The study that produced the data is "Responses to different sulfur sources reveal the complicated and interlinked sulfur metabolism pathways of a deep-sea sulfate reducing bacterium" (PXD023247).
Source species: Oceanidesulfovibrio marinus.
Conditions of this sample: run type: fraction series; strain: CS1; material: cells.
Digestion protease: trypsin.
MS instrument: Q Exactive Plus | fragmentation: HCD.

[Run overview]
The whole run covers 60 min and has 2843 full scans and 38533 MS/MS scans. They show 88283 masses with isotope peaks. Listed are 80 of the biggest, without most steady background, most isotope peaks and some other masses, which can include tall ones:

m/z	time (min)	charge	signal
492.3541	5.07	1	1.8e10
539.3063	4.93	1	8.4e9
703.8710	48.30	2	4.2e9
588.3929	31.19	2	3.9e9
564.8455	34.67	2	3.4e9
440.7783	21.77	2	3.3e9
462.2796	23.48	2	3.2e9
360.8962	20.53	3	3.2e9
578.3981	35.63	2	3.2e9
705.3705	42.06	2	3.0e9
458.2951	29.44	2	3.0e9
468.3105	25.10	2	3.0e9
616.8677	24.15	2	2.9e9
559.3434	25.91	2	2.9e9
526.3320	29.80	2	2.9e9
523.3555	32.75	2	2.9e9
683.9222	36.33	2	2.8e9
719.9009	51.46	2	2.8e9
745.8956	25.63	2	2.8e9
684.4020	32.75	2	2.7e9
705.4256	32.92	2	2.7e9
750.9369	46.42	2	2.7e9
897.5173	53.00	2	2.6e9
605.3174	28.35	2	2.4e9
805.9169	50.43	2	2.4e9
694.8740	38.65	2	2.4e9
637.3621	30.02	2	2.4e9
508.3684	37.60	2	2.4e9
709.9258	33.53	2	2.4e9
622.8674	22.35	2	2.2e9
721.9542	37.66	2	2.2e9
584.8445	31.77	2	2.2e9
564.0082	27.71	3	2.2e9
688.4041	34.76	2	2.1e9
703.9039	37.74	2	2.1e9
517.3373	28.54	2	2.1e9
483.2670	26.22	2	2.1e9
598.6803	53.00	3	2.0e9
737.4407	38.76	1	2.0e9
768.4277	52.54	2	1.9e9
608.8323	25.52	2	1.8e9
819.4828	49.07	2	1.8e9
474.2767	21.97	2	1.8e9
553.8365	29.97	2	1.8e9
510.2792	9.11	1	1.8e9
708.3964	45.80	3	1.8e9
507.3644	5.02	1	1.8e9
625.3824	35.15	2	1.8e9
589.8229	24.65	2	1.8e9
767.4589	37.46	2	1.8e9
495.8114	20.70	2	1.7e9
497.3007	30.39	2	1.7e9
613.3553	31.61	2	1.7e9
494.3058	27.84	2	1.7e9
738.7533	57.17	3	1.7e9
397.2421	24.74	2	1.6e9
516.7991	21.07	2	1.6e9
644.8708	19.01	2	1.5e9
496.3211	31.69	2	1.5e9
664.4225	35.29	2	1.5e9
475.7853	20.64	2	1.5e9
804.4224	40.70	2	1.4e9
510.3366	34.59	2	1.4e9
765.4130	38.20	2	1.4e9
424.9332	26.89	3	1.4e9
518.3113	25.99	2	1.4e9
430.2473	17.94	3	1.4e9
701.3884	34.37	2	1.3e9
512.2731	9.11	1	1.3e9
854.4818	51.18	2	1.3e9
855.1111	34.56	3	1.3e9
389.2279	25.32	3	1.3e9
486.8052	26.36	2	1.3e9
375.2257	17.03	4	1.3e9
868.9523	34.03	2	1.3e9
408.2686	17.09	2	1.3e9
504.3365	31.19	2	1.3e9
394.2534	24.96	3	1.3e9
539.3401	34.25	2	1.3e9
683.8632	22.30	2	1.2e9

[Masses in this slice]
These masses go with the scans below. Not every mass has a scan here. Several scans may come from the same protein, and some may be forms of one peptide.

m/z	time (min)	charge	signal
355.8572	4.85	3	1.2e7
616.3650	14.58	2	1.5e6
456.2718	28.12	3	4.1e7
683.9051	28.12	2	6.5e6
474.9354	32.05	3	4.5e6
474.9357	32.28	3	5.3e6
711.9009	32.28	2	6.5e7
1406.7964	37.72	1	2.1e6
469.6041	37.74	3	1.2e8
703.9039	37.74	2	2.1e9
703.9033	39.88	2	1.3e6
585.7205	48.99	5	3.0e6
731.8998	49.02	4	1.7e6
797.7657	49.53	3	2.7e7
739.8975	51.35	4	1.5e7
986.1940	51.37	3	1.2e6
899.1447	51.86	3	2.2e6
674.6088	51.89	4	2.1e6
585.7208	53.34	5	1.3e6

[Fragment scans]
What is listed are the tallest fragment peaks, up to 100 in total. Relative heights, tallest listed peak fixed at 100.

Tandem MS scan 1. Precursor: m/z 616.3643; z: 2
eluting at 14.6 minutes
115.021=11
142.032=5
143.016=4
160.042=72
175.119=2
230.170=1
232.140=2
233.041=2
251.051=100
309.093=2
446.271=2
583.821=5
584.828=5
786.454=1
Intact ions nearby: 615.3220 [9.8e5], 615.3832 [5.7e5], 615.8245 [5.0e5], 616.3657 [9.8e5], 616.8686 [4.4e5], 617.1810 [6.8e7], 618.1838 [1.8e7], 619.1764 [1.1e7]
Annotated peaks:
175.119: y1
230.170: tag ion
446.271: y4
786.454: b5
ID: ALK[TMT6plex]EDLASR
Probability correct: 80%
Not ruled out: anything else, 20%

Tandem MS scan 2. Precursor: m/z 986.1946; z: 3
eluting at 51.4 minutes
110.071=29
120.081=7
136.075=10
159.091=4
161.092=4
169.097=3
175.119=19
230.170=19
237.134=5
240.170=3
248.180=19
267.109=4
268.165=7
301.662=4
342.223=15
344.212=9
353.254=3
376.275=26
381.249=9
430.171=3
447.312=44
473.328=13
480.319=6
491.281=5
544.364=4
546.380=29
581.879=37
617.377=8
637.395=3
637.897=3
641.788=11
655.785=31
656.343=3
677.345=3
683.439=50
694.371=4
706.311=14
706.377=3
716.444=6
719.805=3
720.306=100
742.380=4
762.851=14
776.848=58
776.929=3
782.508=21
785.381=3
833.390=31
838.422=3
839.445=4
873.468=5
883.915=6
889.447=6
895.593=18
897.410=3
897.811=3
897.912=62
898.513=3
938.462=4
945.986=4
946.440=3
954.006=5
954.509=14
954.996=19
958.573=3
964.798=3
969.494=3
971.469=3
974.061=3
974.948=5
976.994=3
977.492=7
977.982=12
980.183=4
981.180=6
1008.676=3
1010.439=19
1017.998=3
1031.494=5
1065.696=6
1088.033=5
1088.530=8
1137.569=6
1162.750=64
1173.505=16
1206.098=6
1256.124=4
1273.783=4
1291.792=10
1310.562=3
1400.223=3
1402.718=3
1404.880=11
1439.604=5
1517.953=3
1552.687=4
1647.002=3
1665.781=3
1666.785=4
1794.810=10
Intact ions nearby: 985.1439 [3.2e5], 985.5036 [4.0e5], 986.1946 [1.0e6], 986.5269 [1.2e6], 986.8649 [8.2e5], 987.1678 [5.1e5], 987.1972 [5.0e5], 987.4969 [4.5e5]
Annotated peaks:
110.071: Imm-H
120.081: Imm-F
136.075: Imm-Y
159.091: Imm-W
230.170: tag ion
237.134: int. VH
267.109: int. HE
268.165: int. PGI
342.223: y4^2
344.212: b1
376.275: y1
381.249: int. PGIL
430.171: int. YHE
447.312: y2
480.319: int. PGILV
491.281: b2
546.380: y3
581.879: y9^2
617.377: int. PGILVH
637.395: y10-H2O^2
637.897: y10-H2O^2 13C
655.785: b8^2
677.345: b4
683.439: y4
720.306: b9^2
776.848: b10^2
782.508: y5
833.390: b11^2
895.593: y6
897.912: b12^2
946.440: b13^2
974.061: y15^2
974.948: b14^2
980.183: p-H2O^3
1008.676: y7
1010.439: b6
1031.494: b15^2
1065.696: y8
1088.033: b16^2
1088.530: b16^2 13C
1137.569: b17^2
1162.750: y9
1173.505: b7
1206.098: b18^2
1273.783: y10-H2O
1291.792: y10
1310.562: b8
1404.880: y11
1439.604: b9
1517.953: y12
1552.687: b10
1647.002: y13
1665.781: b11
1666.785: b11 13C
1794.810: b12
ID: [TMT6plex]-NFGEW[Dioxidation]DYHEILEPGILVHVAK[TMT6plex]
Probability correct: 90%

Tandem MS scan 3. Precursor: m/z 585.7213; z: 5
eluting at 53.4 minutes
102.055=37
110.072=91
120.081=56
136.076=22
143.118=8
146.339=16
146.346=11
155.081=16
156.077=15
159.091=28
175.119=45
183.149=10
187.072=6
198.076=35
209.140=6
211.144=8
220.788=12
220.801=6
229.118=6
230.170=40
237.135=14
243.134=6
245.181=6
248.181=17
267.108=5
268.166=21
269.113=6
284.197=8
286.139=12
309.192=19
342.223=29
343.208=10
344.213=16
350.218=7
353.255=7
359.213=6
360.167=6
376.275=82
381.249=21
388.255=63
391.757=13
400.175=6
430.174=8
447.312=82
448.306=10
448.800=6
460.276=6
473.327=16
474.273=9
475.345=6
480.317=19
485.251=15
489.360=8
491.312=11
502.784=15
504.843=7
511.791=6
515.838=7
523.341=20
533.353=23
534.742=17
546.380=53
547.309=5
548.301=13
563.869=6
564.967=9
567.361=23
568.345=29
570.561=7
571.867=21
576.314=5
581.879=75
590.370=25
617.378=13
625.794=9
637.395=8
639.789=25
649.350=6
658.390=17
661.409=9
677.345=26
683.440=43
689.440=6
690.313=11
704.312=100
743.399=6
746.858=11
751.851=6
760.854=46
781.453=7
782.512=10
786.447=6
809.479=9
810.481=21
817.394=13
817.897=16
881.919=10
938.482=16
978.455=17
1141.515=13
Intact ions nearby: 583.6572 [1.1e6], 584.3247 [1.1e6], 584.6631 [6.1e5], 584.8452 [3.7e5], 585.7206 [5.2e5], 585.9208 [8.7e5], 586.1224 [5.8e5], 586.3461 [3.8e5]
Relative to scan 2, this peptide measures about 31.99 Da lighter. Recurring here: that scan's b4, y1, y2, y3, y4, y4^2, y5 and y9^2. Shifted by that mass, divided by the ion's charge: scan 2's b6 to 978.455, b7 to 1141.515, b8^2 to 639.789, b9^2 to 704.312, b10^2 to 760.854.
Annotated peaks:
102.055: Imm-E
110.072: Imm-H
120.081: Imm-F
136.076: Imm-Y
155.081: int. PG
159.091: Imm-W
187.072: int. GE
209.140: int. VH-CO
230.170: tag ion
237.135: int. VH
243.134: int. EI
267.108: int. HE
268.166: int. PGI
284.197: int. GIL
342.223: y4^2
344.213: b1
350.218: int. LVH
376.275: y1
381.249: int. PGIL
388.255: y9^3
391.757: y5^2
430.174: int. YHE
447.312: y2
480.317: int. PGILV
504.843: y7^2
533.353: y8^2
546.380: y3
548.301: b3
581.879: y9^2
617.378: int. PGILVH
637.395: y10-H2O^2
639.789: b8^2
649.350: a4
677.345: b4
683.440: y4
704.312: b9^2
751.851: b10-H2O^2
760.854: b10^2
782.512: y5
817.394: b11^2
817.897: b11^2 13C
881.919: b12^2
978.455: b6
1141.515: b7
ID: [TMT6plex]-NFGEWDYHEILEPGILVHVAK[TMT6plex]
Probability correct: 99%

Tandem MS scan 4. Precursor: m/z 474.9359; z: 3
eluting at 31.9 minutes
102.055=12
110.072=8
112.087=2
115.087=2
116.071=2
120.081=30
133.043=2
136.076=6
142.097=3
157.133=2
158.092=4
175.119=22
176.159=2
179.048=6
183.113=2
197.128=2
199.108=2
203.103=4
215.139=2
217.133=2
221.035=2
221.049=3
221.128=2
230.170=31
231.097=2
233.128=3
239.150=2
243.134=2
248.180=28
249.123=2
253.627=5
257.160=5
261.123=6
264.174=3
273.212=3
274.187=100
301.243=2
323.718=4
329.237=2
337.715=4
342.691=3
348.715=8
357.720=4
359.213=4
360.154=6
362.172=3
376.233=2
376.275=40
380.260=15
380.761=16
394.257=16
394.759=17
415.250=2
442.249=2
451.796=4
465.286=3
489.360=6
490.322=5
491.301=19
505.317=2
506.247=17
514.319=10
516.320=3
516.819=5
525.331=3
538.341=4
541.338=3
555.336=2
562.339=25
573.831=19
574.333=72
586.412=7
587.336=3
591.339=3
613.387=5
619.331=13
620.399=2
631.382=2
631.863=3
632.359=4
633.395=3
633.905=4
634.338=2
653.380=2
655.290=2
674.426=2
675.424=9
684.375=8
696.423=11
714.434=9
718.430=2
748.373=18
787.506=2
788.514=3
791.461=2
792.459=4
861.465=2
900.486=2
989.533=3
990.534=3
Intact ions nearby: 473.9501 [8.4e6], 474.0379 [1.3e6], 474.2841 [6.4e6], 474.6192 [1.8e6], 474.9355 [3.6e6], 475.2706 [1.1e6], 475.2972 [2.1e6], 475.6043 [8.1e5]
Annotated peaks:
102.055: Imm-E
230.170: tag ion
359.213: b1
376.275: y1
442.249: b2-CH4SO
491.301: y2
506.247: b2
555.336: b3-CH4SO
562.339: y3
591.339: a3
619.331: b3
675.424: y4
684.375: b4-CH4SO
748.373: b4
861.465: b5
ID: [TMT6plex]-EM[Oxidation]LEIADK[TMT6plex]
Probability correct: 99%

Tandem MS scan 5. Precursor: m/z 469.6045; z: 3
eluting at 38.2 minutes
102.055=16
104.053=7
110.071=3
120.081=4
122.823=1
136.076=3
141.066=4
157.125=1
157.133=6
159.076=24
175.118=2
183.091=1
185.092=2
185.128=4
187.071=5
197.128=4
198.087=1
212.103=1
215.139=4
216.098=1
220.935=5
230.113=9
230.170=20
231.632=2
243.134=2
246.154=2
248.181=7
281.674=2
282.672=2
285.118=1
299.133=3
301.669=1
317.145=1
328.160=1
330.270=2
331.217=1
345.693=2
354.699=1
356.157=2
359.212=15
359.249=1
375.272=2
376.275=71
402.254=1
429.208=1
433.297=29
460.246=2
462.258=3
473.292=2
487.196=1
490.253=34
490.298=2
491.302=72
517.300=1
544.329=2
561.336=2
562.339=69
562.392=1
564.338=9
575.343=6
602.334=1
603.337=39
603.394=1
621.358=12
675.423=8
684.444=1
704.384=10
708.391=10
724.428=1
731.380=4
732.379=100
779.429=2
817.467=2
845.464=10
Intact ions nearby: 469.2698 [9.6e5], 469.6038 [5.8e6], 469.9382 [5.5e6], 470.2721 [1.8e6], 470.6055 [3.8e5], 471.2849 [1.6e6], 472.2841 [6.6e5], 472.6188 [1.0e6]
Relative to scan 4, the neutral mass is about 15.99 Da lighter. Recurring here: scan 4's b1, y1, y2, y3 and y4. Shifted by that mass: that scan's b2 to 490.253, b3 to 603.337, b4 to 732.379, b5 to 845.464.
Annotated peaks:
102.055: Imm-E
104.053: Imm-M
157.133: int. IA-CO
159.076: int. AD-CO
185.128: int. IA
187.071: int. AD
215.139: int. LE-CO
230.170: tag ion
243.134: int. LE
246.154: y2^2
281.674: y3^2
331.217: a1
359.212: b1
359.249: y1-NH3
376.275: y1
462.258: a2
473.292: y2-H2O
490.253: b2
491.302: y2
544.329: y3-H2O
562.339: y3
575.343: a3
603.337: b3
675.423: y4
704.384: a4
732.379: b4
817.467: a5
845.464: b5
ID: [TMT6plex]-EMLEIADK[TMT6plex]
Probability correct: 99%

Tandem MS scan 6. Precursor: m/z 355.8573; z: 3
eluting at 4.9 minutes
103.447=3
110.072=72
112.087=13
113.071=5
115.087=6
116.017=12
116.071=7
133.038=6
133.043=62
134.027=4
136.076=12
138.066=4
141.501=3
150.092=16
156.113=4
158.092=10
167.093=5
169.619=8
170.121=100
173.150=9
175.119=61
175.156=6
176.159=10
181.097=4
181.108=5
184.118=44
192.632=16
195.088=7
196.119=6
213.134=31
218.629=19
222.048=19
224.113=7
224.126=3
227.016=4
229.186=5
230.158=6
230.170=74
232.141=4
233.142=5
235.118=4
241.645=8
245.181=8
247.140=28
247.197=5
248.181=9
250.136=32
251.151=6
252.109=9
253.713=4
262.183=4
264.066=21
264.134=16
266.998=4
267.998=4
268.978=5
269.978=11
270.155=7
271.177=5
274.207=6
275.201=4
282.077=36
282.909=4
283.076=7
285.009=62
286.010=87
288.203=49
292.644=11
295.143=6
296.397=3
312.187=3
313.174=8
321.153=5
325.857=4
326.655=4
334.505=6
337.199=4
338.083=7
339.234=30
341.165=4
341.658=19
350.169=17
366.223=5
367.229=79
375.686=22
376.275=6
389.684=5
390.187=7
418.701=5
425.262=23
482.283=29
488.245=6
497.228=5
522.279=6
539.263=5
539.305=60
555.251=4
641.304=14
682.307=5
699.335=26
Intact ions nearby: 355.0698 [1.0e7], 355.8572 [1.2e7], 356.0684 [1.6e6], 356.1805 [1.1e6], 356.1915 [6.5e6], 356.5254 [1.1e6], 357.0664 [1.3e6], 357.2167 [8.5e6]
Annotated peaks:
110.072: Imm-H
112.087: Imm-R-NH3
133.043: Imm-C(cam)
158.092: y1-NH3
167.093: int. GH-CO
175.119: y1
184.118: b1^2
195.088: int. GH
213.134: y3^2
230.170: tag ion
241.645: y4^2
251.151: int. HL
252.109: int. GGH
264.134: b2^2
270.155: y5^2
271.177: y2-NH3
288.203: y2
292.644: b3^2
321.153: b4^2
339.234: a1
341.658: y6-NH3^2
350.169: y6^2
367.229: b1
389.684: b5^2
425.262: y3
482.283: y4
522.279: y5-NH3
539.305: y5
641.304: b4
682.307: y6-NH3
699.335: y6
ID: [TMT6plex]-HC[Carbamidomethyl]GGHLR
Probability correct: 99%

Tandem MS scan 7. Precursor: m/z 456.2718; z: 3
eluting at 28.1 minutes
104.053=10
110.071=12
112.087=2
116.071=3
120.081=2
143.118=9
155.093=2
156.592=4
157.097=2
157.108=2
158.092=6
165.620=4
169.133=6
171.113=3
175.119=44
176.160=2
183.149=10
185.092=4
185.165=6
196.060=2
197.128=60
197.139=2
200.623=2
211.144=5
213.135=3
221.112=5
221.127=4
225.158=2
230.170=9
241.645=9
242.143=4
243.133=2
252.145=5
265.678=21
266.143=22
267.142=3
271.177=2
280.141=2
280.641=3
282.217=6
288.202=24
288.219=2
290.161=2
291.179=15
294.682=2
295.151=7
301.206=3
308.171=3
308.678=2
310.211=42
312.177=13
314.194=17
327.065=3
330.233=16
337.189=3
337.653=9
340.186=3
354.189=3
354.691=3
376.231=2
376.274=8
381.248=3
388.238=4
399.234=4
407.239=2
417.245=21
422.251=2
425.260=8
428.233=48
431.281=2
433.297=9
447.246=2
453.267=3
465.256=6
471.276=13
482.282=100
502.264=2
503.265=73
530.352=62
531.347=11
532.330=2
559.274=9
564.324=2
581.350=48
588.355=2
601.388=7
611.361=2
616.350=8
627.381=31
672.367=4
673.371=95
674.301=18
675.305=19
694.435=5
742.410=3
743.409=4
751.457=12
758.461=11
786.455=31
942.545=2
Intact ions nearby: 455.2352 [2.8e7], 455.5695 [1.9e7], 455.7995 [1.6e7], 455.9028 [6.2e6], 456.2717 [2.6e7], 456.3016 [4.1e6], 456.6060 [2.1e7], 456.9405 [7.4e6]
Annotated peaks:
110.071: Imm-H
112.087: Imm-R-NH3
143.118: int. IG-CO
156.592: y2^2
157.097: int. VG
157.108: y1-H2O
158.092: y1-NH3
171.113: int. IG
175.119: y1
213.135: y3^2
230.170: tag ion
241.645: y4^2
291.179: y5^2
295.151: y2-NH3
301.206: b1
308.171: int. GIH
312.177: y2
376.231: y7^2
388.238: b2
407.239: int. VGIH
425.260: y3
465.256: y4-NH3
482.282: y4
503.265: b3
564.324: y5-NH3
581.350: y5
588.355: a4
616.350: b4
673.371: b5
694.435: y6
751.457: y7
758.461: a6
786.455: b6
942.545: b8
ID: [TMT6plex]-ASDIGLVGIHR
Probability correct: 99%

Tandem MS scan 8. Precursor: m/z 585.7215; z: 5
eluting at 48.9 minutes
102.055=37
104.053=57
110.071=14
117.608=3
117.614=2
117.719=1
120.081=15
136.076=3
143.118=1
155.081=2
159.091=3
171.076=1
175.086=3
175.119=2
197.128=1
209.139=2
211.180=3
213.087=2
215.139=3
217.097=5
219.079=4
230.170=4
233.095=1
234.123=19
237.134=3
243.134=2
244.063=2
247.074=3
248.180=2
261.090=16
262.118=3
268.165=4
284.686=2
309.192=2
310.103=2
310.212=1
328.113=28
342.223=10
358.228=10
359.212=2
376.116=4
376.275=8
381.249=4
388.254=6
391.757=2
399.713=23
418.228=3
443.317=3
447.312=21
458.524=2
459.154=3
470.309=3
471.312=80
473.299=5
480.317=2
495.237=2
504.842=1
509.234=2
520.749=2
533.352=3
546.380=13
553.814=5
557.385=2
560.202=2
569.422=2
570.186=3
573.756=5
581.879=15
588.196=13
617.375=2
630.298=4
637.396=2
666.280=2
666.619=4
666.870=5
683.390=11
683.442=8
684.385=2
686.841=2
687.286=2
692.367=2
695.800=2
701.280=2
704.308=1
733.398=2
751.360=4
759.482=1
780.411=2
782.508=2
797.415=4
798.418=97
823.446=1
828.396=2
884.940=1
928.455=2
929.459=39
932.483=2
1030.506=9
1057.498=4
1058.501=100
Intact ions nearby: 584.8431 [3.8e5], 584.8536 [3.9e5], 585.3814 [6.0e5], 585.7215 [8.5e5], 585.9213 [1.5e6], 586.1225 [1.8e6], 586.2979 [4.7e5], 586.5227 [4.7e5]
Same precursor as scan 3, but 4 min earlier. The peaks in common include that scan's y4, y4^2, y5, y5^2, y7^2, y8^2, y9^2 and y9^3.
Annotated peaks:
102.055: Imm-E
110.071: Imm-H
120.081: Imm-F
136.076: Imm-Y
159.091: Imm-W
230.170: tag ion
342.223: y4^2
376.275: y1
388.254: y9^3
391.757: y5^2
447.312: y2
504.842: y7^2
533.352: y8^2
546.380: y3
581.879: y9^2
637.396: y10-H2O^2
683.442: y4
695.800: b9-NH3^2
704.308: b9^2
759.482: y12^2
782.508: y5
ID: [TMT6plex]-NFGEWDYHEILEPGILVHVAK[TMT6plex]
Probability correct: 90%

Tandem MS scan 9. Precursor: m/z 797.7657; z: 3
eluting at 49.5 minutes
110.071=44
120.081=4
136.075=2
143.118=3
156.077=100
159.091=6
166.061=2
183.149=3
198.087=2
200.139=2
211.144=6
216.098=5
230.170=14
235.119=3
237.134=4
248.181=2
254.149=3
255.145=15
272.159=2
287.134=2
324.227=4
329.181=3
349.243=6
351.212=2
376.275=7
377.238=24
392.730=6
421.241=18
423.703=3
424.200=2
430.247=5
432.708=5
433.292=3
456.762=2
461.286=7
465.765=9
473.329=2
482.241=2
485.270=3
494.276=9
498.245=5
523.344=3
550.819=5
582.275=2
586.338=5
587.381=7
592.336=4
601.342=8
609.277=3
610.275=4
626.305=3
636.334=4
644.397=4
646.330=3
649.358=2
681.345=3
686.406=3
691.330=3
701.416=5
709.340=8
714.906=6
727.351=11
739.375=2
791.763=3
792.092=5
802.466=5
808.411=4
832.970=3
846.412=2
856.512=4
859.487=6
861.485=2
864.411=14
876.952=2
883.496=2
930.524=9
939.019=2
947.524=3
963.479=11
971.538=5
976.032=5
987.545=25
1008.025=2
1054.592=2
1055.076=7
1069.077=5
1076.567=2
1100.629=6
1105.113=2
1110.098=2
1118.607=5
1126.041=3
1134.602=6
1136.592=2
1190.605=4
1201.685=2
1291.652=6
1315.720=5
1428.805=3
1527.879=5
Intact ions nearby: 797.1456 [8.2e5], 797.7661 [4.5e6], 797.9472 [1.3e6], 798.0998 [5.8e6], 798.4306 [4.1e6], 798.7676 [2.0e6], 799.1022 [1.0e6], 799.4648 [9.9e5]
Annotated peaks:
110.071: Imm-H
120.081: Imm-F
156.077: y1
159.091: Imm-W
183.149: int. PI-CO
198.087: int. TN-H2O
211.144: int. PI
216.098: int. TN
230.170: tag ion
237.134: y2-H2O
254.149: int. GIT-H2O
255.145: y2
272.159: int. GIT
287.134: int. TQG
329.181: int. ITN
349.243: a1
377.238: b1
423.703: y7-H2O^2
424.200: y7-NH3^2
432.708: y7^2
482.241: y8^2
498.245: y4
587.381: b3
609.277: y5-NH3
626.305: y5
644.397: b4
646.330: y11^2
701.416: b5
709.340: y6-H2O
727.351: y6
791.763: p-H2O^3
792.092: p-NH3^3
802.466: b6
832.970: b15^2
859.487: b7
864.411: y7
883.496: b16^2
930.524: b8
947.524: b17^2
963.479: y8
976.032: b18^2
987.545: b9
1008.025: y20^2
1069.077: b19^2
1076.567: y9
1100.629: b10
1110.098: b20-NH3^2
1118.607: b20^2
1190.605: y10
1201.685: b11
1291.652: y11
1315.720: b12
1428.805: b13
1527.879: b14
ID: [TMT6plex]-FPIGGTGAGITNIVHTQGWVH
Probability correct: 99%

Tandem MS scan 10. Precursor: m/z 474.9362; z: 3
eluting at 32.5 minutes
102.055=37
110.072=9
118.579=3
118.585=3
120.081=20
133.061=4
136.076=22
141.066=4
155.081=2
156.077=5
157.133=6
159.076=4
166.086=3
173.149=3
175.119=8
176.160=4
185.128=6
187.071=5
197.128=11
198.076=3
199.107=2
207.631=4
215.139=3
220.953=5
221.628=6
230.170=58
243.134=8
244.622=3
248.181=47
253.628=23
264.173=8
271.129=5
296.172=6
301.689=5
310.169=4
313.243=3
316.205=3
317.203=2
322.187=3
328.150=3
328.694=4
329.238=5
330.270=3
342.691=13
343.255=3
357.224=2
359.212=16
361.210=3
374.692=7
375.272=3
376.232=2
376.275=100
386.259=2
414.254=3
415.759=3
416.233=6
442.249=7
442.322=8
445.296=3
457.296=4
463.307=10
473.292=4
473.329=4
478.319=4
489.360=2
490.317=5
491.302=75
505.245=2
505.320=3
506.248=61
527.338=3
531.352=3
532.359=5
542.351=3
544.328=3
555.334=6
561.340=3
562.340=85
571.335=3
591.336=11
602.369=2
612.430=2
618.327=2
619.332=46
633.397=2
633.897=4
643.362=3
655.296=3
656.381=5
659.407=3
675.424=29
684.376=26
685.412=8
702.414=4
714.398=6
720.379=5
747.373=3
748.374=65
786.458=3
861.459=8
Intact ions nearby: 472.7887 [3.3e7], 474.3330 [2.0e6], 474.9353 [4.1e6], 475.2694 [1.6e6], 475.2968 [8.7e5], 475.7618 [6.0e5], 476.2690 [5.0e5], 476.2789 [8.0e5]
The same precursor as scan 4. Shared peaks include that scan's b2, b3, b4, b5, y1, y2, y3 and y4.
Annotated peaks:
102.055: Imm-E
157.133: int. IA-CO
159.076: int. AD-CO
185.128: int. IA
187.071: int. AD
215.139: int. LE-CO
230.170: tag ion
243.134: int. LE
359.212: b1
376.275: y1
442.249: b2-CH4SO
473.292: y2-H2O
491.302: y2
506.248: b2
544.328: y3-H2O
555.334: b3-CH4SO
562.340: y3
591.336: a3
619.332: b3
675.424: y4
684.376: b4-CH4SO
720.379: a4
748.374: b4
786.458: y5-H2O
861.459: b5
ID: [TMT6plex]-EM[Oxidation]LEIADK[TMT6plex]
Probability correct: 99%

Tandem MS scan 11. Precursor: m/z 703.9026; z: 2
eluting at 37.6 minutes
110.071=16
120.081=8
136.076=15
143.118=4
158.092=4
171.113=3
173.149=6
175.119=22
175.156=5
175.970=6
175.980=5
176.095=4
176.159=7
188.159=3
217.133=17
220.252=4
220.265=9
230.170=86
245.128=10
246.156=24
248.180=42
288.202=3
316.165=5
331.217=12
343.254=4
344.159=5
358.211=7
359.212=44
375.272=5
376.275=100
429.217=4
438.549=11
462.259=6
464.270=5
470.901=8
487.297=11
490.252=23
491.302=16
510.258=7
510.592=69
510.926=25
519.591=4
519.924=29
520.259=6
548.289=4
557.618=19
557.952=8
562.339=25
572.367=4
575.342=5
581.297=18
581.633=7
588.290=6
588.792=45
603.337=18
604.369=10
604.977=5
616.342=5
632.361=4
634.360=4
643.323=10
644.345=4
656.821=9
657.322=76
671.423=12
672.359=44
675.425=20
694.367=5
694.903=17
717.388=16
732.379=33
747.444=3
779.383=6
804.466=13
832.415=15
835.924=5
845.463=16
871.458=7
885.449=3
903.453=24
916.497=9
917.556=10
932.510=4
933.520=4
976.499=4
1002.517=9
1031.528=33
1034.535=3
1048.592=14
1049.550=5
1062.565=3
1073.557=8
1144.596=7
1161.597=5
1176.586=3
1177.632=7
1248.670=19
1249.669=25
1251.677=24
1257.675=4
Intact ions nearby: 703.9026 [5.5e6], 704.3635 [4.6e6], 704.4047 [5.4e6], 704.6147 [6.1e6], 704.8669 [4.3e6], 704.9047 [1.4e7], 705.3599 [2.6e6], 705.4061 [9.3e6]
Same neutral mass as scan 5, at another charge. Shared peaks include scan 5's b2, b3, b4, b5, y1, y2, y3 and y4.
Annotated peaks:
230.170: tag ion
331.217: a1
359.212: b1
376.275: y1
462.259: a2
490.252: b2
491.302: y2
562.339: y3
575.342: a3
603.337: b3
675.425: y4
732.379: b4
804.466: y5
845.463: b5
916.497: b6
917.556: y6
1031.528: b7
1048.592: y7
ID: [TMT6plex]-EMLEIADK[TMT6plex]
Probability correct: 99%

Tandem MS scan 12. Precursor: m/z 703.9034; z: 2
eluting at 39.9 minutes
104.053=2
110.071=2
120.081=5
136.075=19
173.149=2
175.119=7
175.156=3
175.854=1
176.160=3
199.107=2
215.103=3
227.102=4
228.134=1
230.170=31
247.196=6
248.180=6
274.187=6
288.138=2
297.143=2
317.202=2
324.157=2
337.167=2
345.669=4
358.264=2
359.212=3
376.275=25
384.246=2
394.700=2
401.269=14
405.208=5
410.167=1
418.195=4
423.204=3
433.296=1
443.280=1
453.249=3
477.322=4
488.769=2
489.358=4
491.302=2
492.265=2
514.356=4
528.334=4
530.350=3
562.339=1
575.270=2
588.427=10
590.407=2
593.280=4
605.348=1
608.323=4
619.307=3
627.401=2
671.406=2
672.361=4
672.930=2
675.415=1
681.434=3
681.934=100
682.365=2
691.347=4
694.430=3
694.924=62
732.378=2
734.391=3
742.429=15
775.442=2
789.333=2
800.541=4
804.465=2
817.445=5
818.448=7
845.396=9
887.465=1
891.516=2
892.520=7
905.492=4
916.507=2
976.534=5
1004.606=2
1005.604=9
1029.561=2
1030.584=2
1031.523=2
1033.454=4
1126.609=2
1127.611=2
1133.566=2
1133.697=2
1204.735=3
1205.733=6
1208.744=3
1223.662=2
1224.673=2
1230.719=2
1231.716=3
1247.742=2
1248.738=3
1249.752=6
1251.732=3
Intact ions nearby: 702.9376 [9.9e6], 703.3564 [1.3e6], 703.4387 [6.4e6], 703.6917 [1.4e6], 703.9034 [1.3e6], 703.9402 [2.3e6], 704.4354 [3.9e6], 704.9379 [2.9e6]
The same neutral mass as scan 5, at another charge, but 2 min later. The peaks in common include scan 5's b1, b4, y1, y2 and y3.
Annotated peaks:
104.053: Imm-M
230.170: tag ion
358.264: y1-H2O
359.212: b1
376.275: y1
491.302: y2
562.339: y3
732.378: b4
804.465: y5
916.507: b6
1030.584: y7-H2O
1031.523: b7
ID: [TMT6plex]-EMLEIADK[TMT6plex]
Probability correct: 90%

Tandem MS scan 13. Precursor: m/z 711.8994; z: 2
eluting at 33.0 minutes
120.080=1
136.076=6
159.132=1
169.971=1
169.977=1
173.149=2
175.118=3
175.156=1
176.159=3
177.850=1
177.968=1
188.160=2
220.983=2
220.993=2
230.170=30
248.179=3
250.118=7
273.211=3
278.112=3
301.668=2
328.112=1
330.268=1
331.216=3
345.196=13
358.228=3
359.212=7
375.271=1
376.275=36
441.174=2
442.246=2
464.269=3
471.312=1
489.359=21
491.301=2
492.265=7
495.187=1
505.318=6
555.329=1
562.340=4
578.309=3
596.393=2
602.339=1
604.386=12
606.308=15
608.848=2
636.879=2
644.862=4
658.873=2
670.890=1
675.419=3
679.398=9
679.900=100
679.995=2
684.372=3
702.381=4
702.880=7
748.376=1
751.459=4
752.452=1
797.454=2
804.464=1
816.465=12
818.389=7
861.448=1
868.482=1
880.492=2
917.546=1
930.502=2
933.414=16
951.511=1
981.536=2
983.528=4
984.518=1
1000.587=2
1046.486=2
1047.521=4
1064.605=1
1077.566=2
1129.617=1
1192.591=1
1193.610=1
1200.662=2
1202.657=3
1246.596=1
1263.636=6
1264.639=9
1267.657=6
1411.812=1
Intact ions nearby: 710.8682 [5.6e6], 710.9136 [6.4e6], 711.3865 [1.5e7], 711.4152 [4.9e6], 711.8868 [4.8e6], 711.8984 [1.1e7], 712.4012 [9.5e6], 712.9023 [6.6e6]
The same neutral mass as scan 4, in a different charge state. Shared peaks include scan 4's b1, b4, b5, y1, y2, y3 and y4.
Annotated peaks:
230.170: tag ion
331.216: a1
359.212: b1
376.275: y1
442.246: b2-CH4SO
491.301: y2
555.329: b3-CH4SO
562.340: y3
675.419: y4
679.900: p-CH4SO^2
684.372: b4-CH4SO
702.880: p-H2O^2
748.376: b4
797.454: b5-CH4SO
804.464: y5
861.448: b5
917.546: y6
983.528: b7-CH4SO
1000.587: y7-CH4SO
1047.521: b7
1064.605: y7
ID: [TMT6plex]-EM[Oxidation]LEIADK[TMT6plex]
Probability correct: 99%

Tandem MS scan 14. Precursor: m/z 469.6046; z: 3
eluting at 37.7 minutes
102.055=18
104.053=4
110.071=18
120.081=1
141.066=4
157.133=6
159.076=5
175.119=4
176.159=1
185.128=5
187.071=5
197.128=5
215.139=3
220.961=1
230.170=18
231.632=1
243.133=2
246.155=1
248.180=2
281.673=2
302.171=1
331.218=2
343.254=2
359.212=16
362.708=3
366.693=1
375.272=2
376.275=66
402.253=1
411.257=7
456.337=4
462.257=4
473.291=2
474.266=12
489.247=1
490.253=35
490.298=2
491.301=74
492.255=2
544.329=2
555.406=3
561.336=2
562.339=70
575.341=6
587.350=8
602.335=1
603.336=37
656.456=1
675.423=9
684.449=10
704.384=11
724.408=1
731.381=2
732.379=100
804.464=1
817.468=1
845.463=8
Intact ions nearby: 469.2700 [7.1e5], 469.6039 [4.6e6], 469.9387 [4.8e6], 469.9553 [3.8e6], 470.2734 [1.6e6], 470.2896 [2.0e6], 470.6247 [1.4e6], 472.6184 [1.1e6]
The same neutral mass as scan 12, in a different charge state, but 2 min earlier. The peaks in common include scan 12's b1, b4, y1, y2, y3 and y5.
Annotated peaks:
102.055: Imm-E
104.053: Imm-M
157.133: int. IA-CO
159.076: int. AD-CO
185.128: int. IA
187.071: int. AD
215.139: int. LE-CO
230.170: tag ion
243.133: int. LE
246.155: y2^2
281.673: y3^2
331.218: a1
359.212: b1
376.275: y1
462.257: a2
473.291: y2-H2O
490.253: b2
491.301: y2
544.329: y3-H2O
562.339: y3
575.341: a3
603.336: b3
675.423: y4
704.384: a4
732.379: b4
804.464: y5
817.468: a5
845.463: b5
ID: [TMT6plex]-EMLEIADK[TMT6plex]
Probability correct: 99%
Probable second peptide in the scan: [TMT6plex]-LLVEHLGIER, 3+, precursor 469.96. Ions: y1 175.119, b2 456.337, y4 474.266, b3 555.406, y5 587.350, b4 684.449, y6 724.408

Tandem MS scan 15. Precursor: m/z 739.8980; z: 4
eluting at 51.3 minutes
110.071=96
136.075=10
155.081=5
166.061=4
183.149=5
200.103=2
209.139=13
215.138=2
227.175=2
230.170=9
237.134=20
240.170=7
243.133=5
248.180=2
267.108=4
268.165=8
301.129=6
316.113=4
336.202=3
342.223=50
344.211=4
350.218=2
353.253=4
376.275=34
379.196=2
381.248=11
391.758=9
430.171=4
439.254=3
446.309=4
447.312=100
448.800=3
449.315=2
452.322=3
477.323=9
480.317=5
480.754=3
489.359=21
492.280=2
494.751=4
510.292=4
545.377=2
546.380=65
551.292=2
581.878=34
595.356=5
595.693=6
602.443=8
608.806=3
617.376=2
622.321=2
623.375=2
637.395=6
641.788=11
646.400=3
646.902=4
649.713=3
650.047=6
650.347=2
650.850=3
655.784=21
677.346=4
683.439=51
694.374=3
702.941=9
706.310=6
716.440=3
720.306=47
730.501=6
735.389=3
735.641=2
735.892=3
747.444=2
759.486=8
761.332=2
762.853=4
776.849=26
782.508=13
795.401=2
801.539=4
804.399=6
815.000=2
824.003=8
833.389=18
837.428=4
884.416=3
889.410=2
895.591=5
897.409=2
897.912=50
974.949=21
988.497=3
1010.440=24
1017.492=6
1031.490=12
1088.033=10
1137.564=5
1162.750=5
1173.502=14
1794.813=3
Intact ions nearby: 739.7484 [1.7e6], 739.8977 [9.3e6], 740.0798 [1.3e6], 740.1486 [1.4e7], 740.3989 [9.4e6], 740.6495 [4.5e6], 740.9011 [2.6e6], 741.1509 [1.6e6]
The same neutral mass as scan 2, in a different charge state and at about the same time. The peaks in common include that scan's y2, y3, y4, y4^2, y5, y6, y9 and y9^2.
Annotated peaks:
110.071: Imm-H
136.075: Imm-Y
155.081: int. PG
209.139: int. VH-CO
215.138: int. EI-CO
227.175: int. IL
230.170: tag ion
237.134: int. VH
243.133: int. EI
267.108: int. HE
268.165: int. PGI
301.129: int. YH
336.202: int. VHV
342.223: y4^2
344.211: b1
350.218: int. LVH
376.275: y1
381.248: int. PGIL
391.758: y5^2
430.171: int. YHE
447.312: y2
480.317: int. PGILV
546.380: y3
581.878: y9^2
595.356: y14^3
595.693: y14^3 13C
617.376: int. PGILVH
637.395: y10-H2O^2
646.400: y10^2
646.902: y10^2 13C
649.713: y15^3
650.047: y15^3 13C
655.784: b8^2
677.346: b4
683.439: y4
702.941: y11^2
720.306: b9^2
735.389: p-H2O^4
735.641: p-NH3^4
735.892: p-NH3^4 13C
759.486: y12^2
776.849: b10^2
782.508: y5
804.399: b18^3
815.000: y13-H2O^2
824.003: y13^2
833.389: b11^2
837.428: b19^3
895.591: y6
897.912: b12^2
974.949: b14^2
1010.440: b6
1031.490: b15^2
1088.033: b16^2
1137.564: b17^2
1162.750: y9
1173.502: b7
1794.813: b12
ID: [TMT6plex]-NFGEW[Dioxidation]DYHEILEPGILVHVAK[TMT6plex]
Probability correct: 85%
Not ruled out: anything else, 15%

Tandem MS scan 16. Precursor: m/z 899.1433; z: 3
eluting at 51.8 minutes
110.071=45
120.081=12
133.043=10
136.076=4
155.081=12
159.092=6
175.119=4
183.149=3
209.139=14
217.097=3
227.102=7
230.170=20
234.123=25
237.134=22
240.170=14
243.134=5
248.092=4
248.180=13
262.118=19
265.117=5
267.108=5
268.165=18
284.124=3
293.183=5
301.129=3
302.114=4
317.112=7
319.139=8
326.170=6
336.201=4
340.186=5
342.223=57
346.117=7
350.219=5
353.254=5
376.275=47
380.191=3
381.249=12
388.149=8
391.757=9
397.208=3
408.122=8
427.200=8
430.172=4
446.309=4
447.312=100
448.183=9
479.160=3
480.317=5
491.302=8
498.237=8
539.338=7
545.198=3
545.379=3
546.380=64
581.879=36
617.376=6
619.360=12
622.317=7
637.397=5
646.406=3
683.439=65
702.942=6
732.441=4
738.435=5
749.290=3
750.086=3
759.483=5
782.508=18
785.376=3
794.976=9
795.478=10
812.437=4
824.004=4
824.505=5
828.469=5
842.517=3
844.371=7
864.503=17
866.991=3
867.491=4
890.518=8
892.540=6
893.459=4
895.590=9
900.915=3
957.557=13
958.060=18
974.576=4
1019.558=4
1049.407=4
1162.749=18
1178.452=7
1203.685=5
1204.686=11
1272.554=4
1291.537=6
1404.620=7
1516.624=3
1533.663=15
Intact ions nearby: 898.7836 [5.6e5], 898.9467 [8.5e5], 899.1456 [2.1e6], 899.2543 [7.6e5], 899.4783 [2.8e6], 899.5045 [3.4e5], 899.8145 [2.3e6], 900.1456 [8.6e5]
Relative to scan 3, this peptide measures about 229.16 Da lighter. Recurring here: scan 3's y1, y2, y3, y4, y4^2, y5, y5^2 and y9^2. Moved by the same mass: that scan's b3 to 319.139, b4 to 448.183, b6 to 749.290.
Annotated peaks:
110.071: Imm-H
120.081: Imm-F
136.076: Imm-Y
155.081: int. PG
159.092: Imm-W
209.139: int. VH-CO
227.102: int. EP
230.170: tag ion
234.123: a2
237.134: int. VH
243.134: int. EI
262.118: b2
267.108: int. HE
268.165: int. PGI
284.124: int. EPG
301.129: b3-H2O
302.114: b3-NH3
319.139: b3
336.201: int. VHV
340.186: int. LEP
342.223: y4^2
350.219: int. LVH
376.275: y1
380.191: int. HEI
381.249: int. PGIL
391.757: y5^2
397.208: int. LEPG
430.172: b4-H2O
447.312: y2
448.183: b4
480.317: int. PGILV
545.198: int. DYHE
546.380: y3
581.879: y9^2
617.376: int. PGILVH
637.397: y10-H2O^2
683.439: y4
702.942: y11^2
749.290: b6
759.483: y12^2
782.508: y5
824.004: y13^2
824.505: y13^2 13C
844.371: b14^2
892.540: y14^2
893.459: p-NH3^3
895.590: y6
900.915: b15^2
1049.407: b8
1162.749: y9
1178.452: b9
1291.537: b10
1404.620: b11
1516.624: b12-NH3
1533.663: b12
ID: NFGEWDYHEILEPGILVHVAK[TMT6plex]
Probability correct: 99%

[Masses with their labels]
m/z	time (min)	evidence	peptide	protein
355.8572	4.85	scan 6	[TMT6plex]-HC[Carbamidomethyl]GGHLR	dsrB
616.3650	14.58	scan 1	ALK[TMT6plex]EDLASR (uncertain)	dsrB, if the peptide is right
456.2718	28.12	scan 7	[TMT6plex]-ASDIGLVGIHR	dsrB
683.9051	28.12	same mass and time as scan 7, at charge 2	[TMT6plex]-ASDIGLVGIHR	dsrB
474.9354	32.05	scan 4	[TMT6plex]-EM[Oxidation]LEIADK[TMT6plex]	dsrB
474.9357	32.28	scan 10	[TMT6plex]-EM[Oxidation]LEIADK[TMT6plex]	dsrB
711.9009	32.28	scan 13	[TMT6plex]-EM[Oxidation]LEIADK[TMT6plex]	dsrB
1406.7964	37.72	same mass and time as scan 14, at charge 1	[TMT6plex]-EMLEIADK[TMT6plex]	dsrB
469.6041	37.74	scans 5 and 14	[TMT6plex]-EMLEIADK[TMT6plex]	dsrB
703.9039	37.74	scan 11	[TMT6plex]-EMLEIADK[TMT6plex]	dsrB
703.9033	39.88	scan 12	[TMT6plex]-EMLEIADK[TMT6plex]	dsrB
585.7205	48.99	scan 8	[TMT6plex]-NFGEWDYHEILEPGILVHVAK[TMT6plex]	dsrB
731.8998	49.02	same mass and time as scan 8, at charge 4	[TMT6plex]-NFGEWDYHEILEPGILVHVAK[TMT6plex]	dsrB
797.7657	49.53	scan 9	[TMT6plex]-FPIGGTGAGITNIVHTQGWVH	dsrB
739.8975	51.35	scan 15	[TMT6plex]-NFGEW[Dioxidation]DYHEILEPGILVHVAK[TMT6plex]	dsrB
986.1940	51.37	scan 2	[TMT6plex]-NFGEW[Dioxidation]DYHEILEPGILVHVAK[TMT6plex]	dsrB
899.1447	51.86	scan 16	NFGEWDYHEILEPGILVHVAK[TMT6plex]	dsrB
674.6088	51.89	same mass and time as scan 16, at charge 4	NFGEWDYHEILEPGILVHVAK[TMT6plex]	dsrB
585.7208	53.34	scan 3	[TMT6plex]-NFGEWDYHEILEPGILVHVAK[TMT6plex]	dsrB

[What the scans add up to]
- Scans 2, 3, 4, 5, 6, 7, 8, 9, 10, 11, 12, 13, 14, 15 and 16: 5 peptides of Dissimilatory-type sulfite reductase subunit beta (dsrB, A0A6P1ZKV4). These scans cover residues 37-57, 80-94, 130-150 and 198-208 of its 386 residues. Scan 1 may belong here too.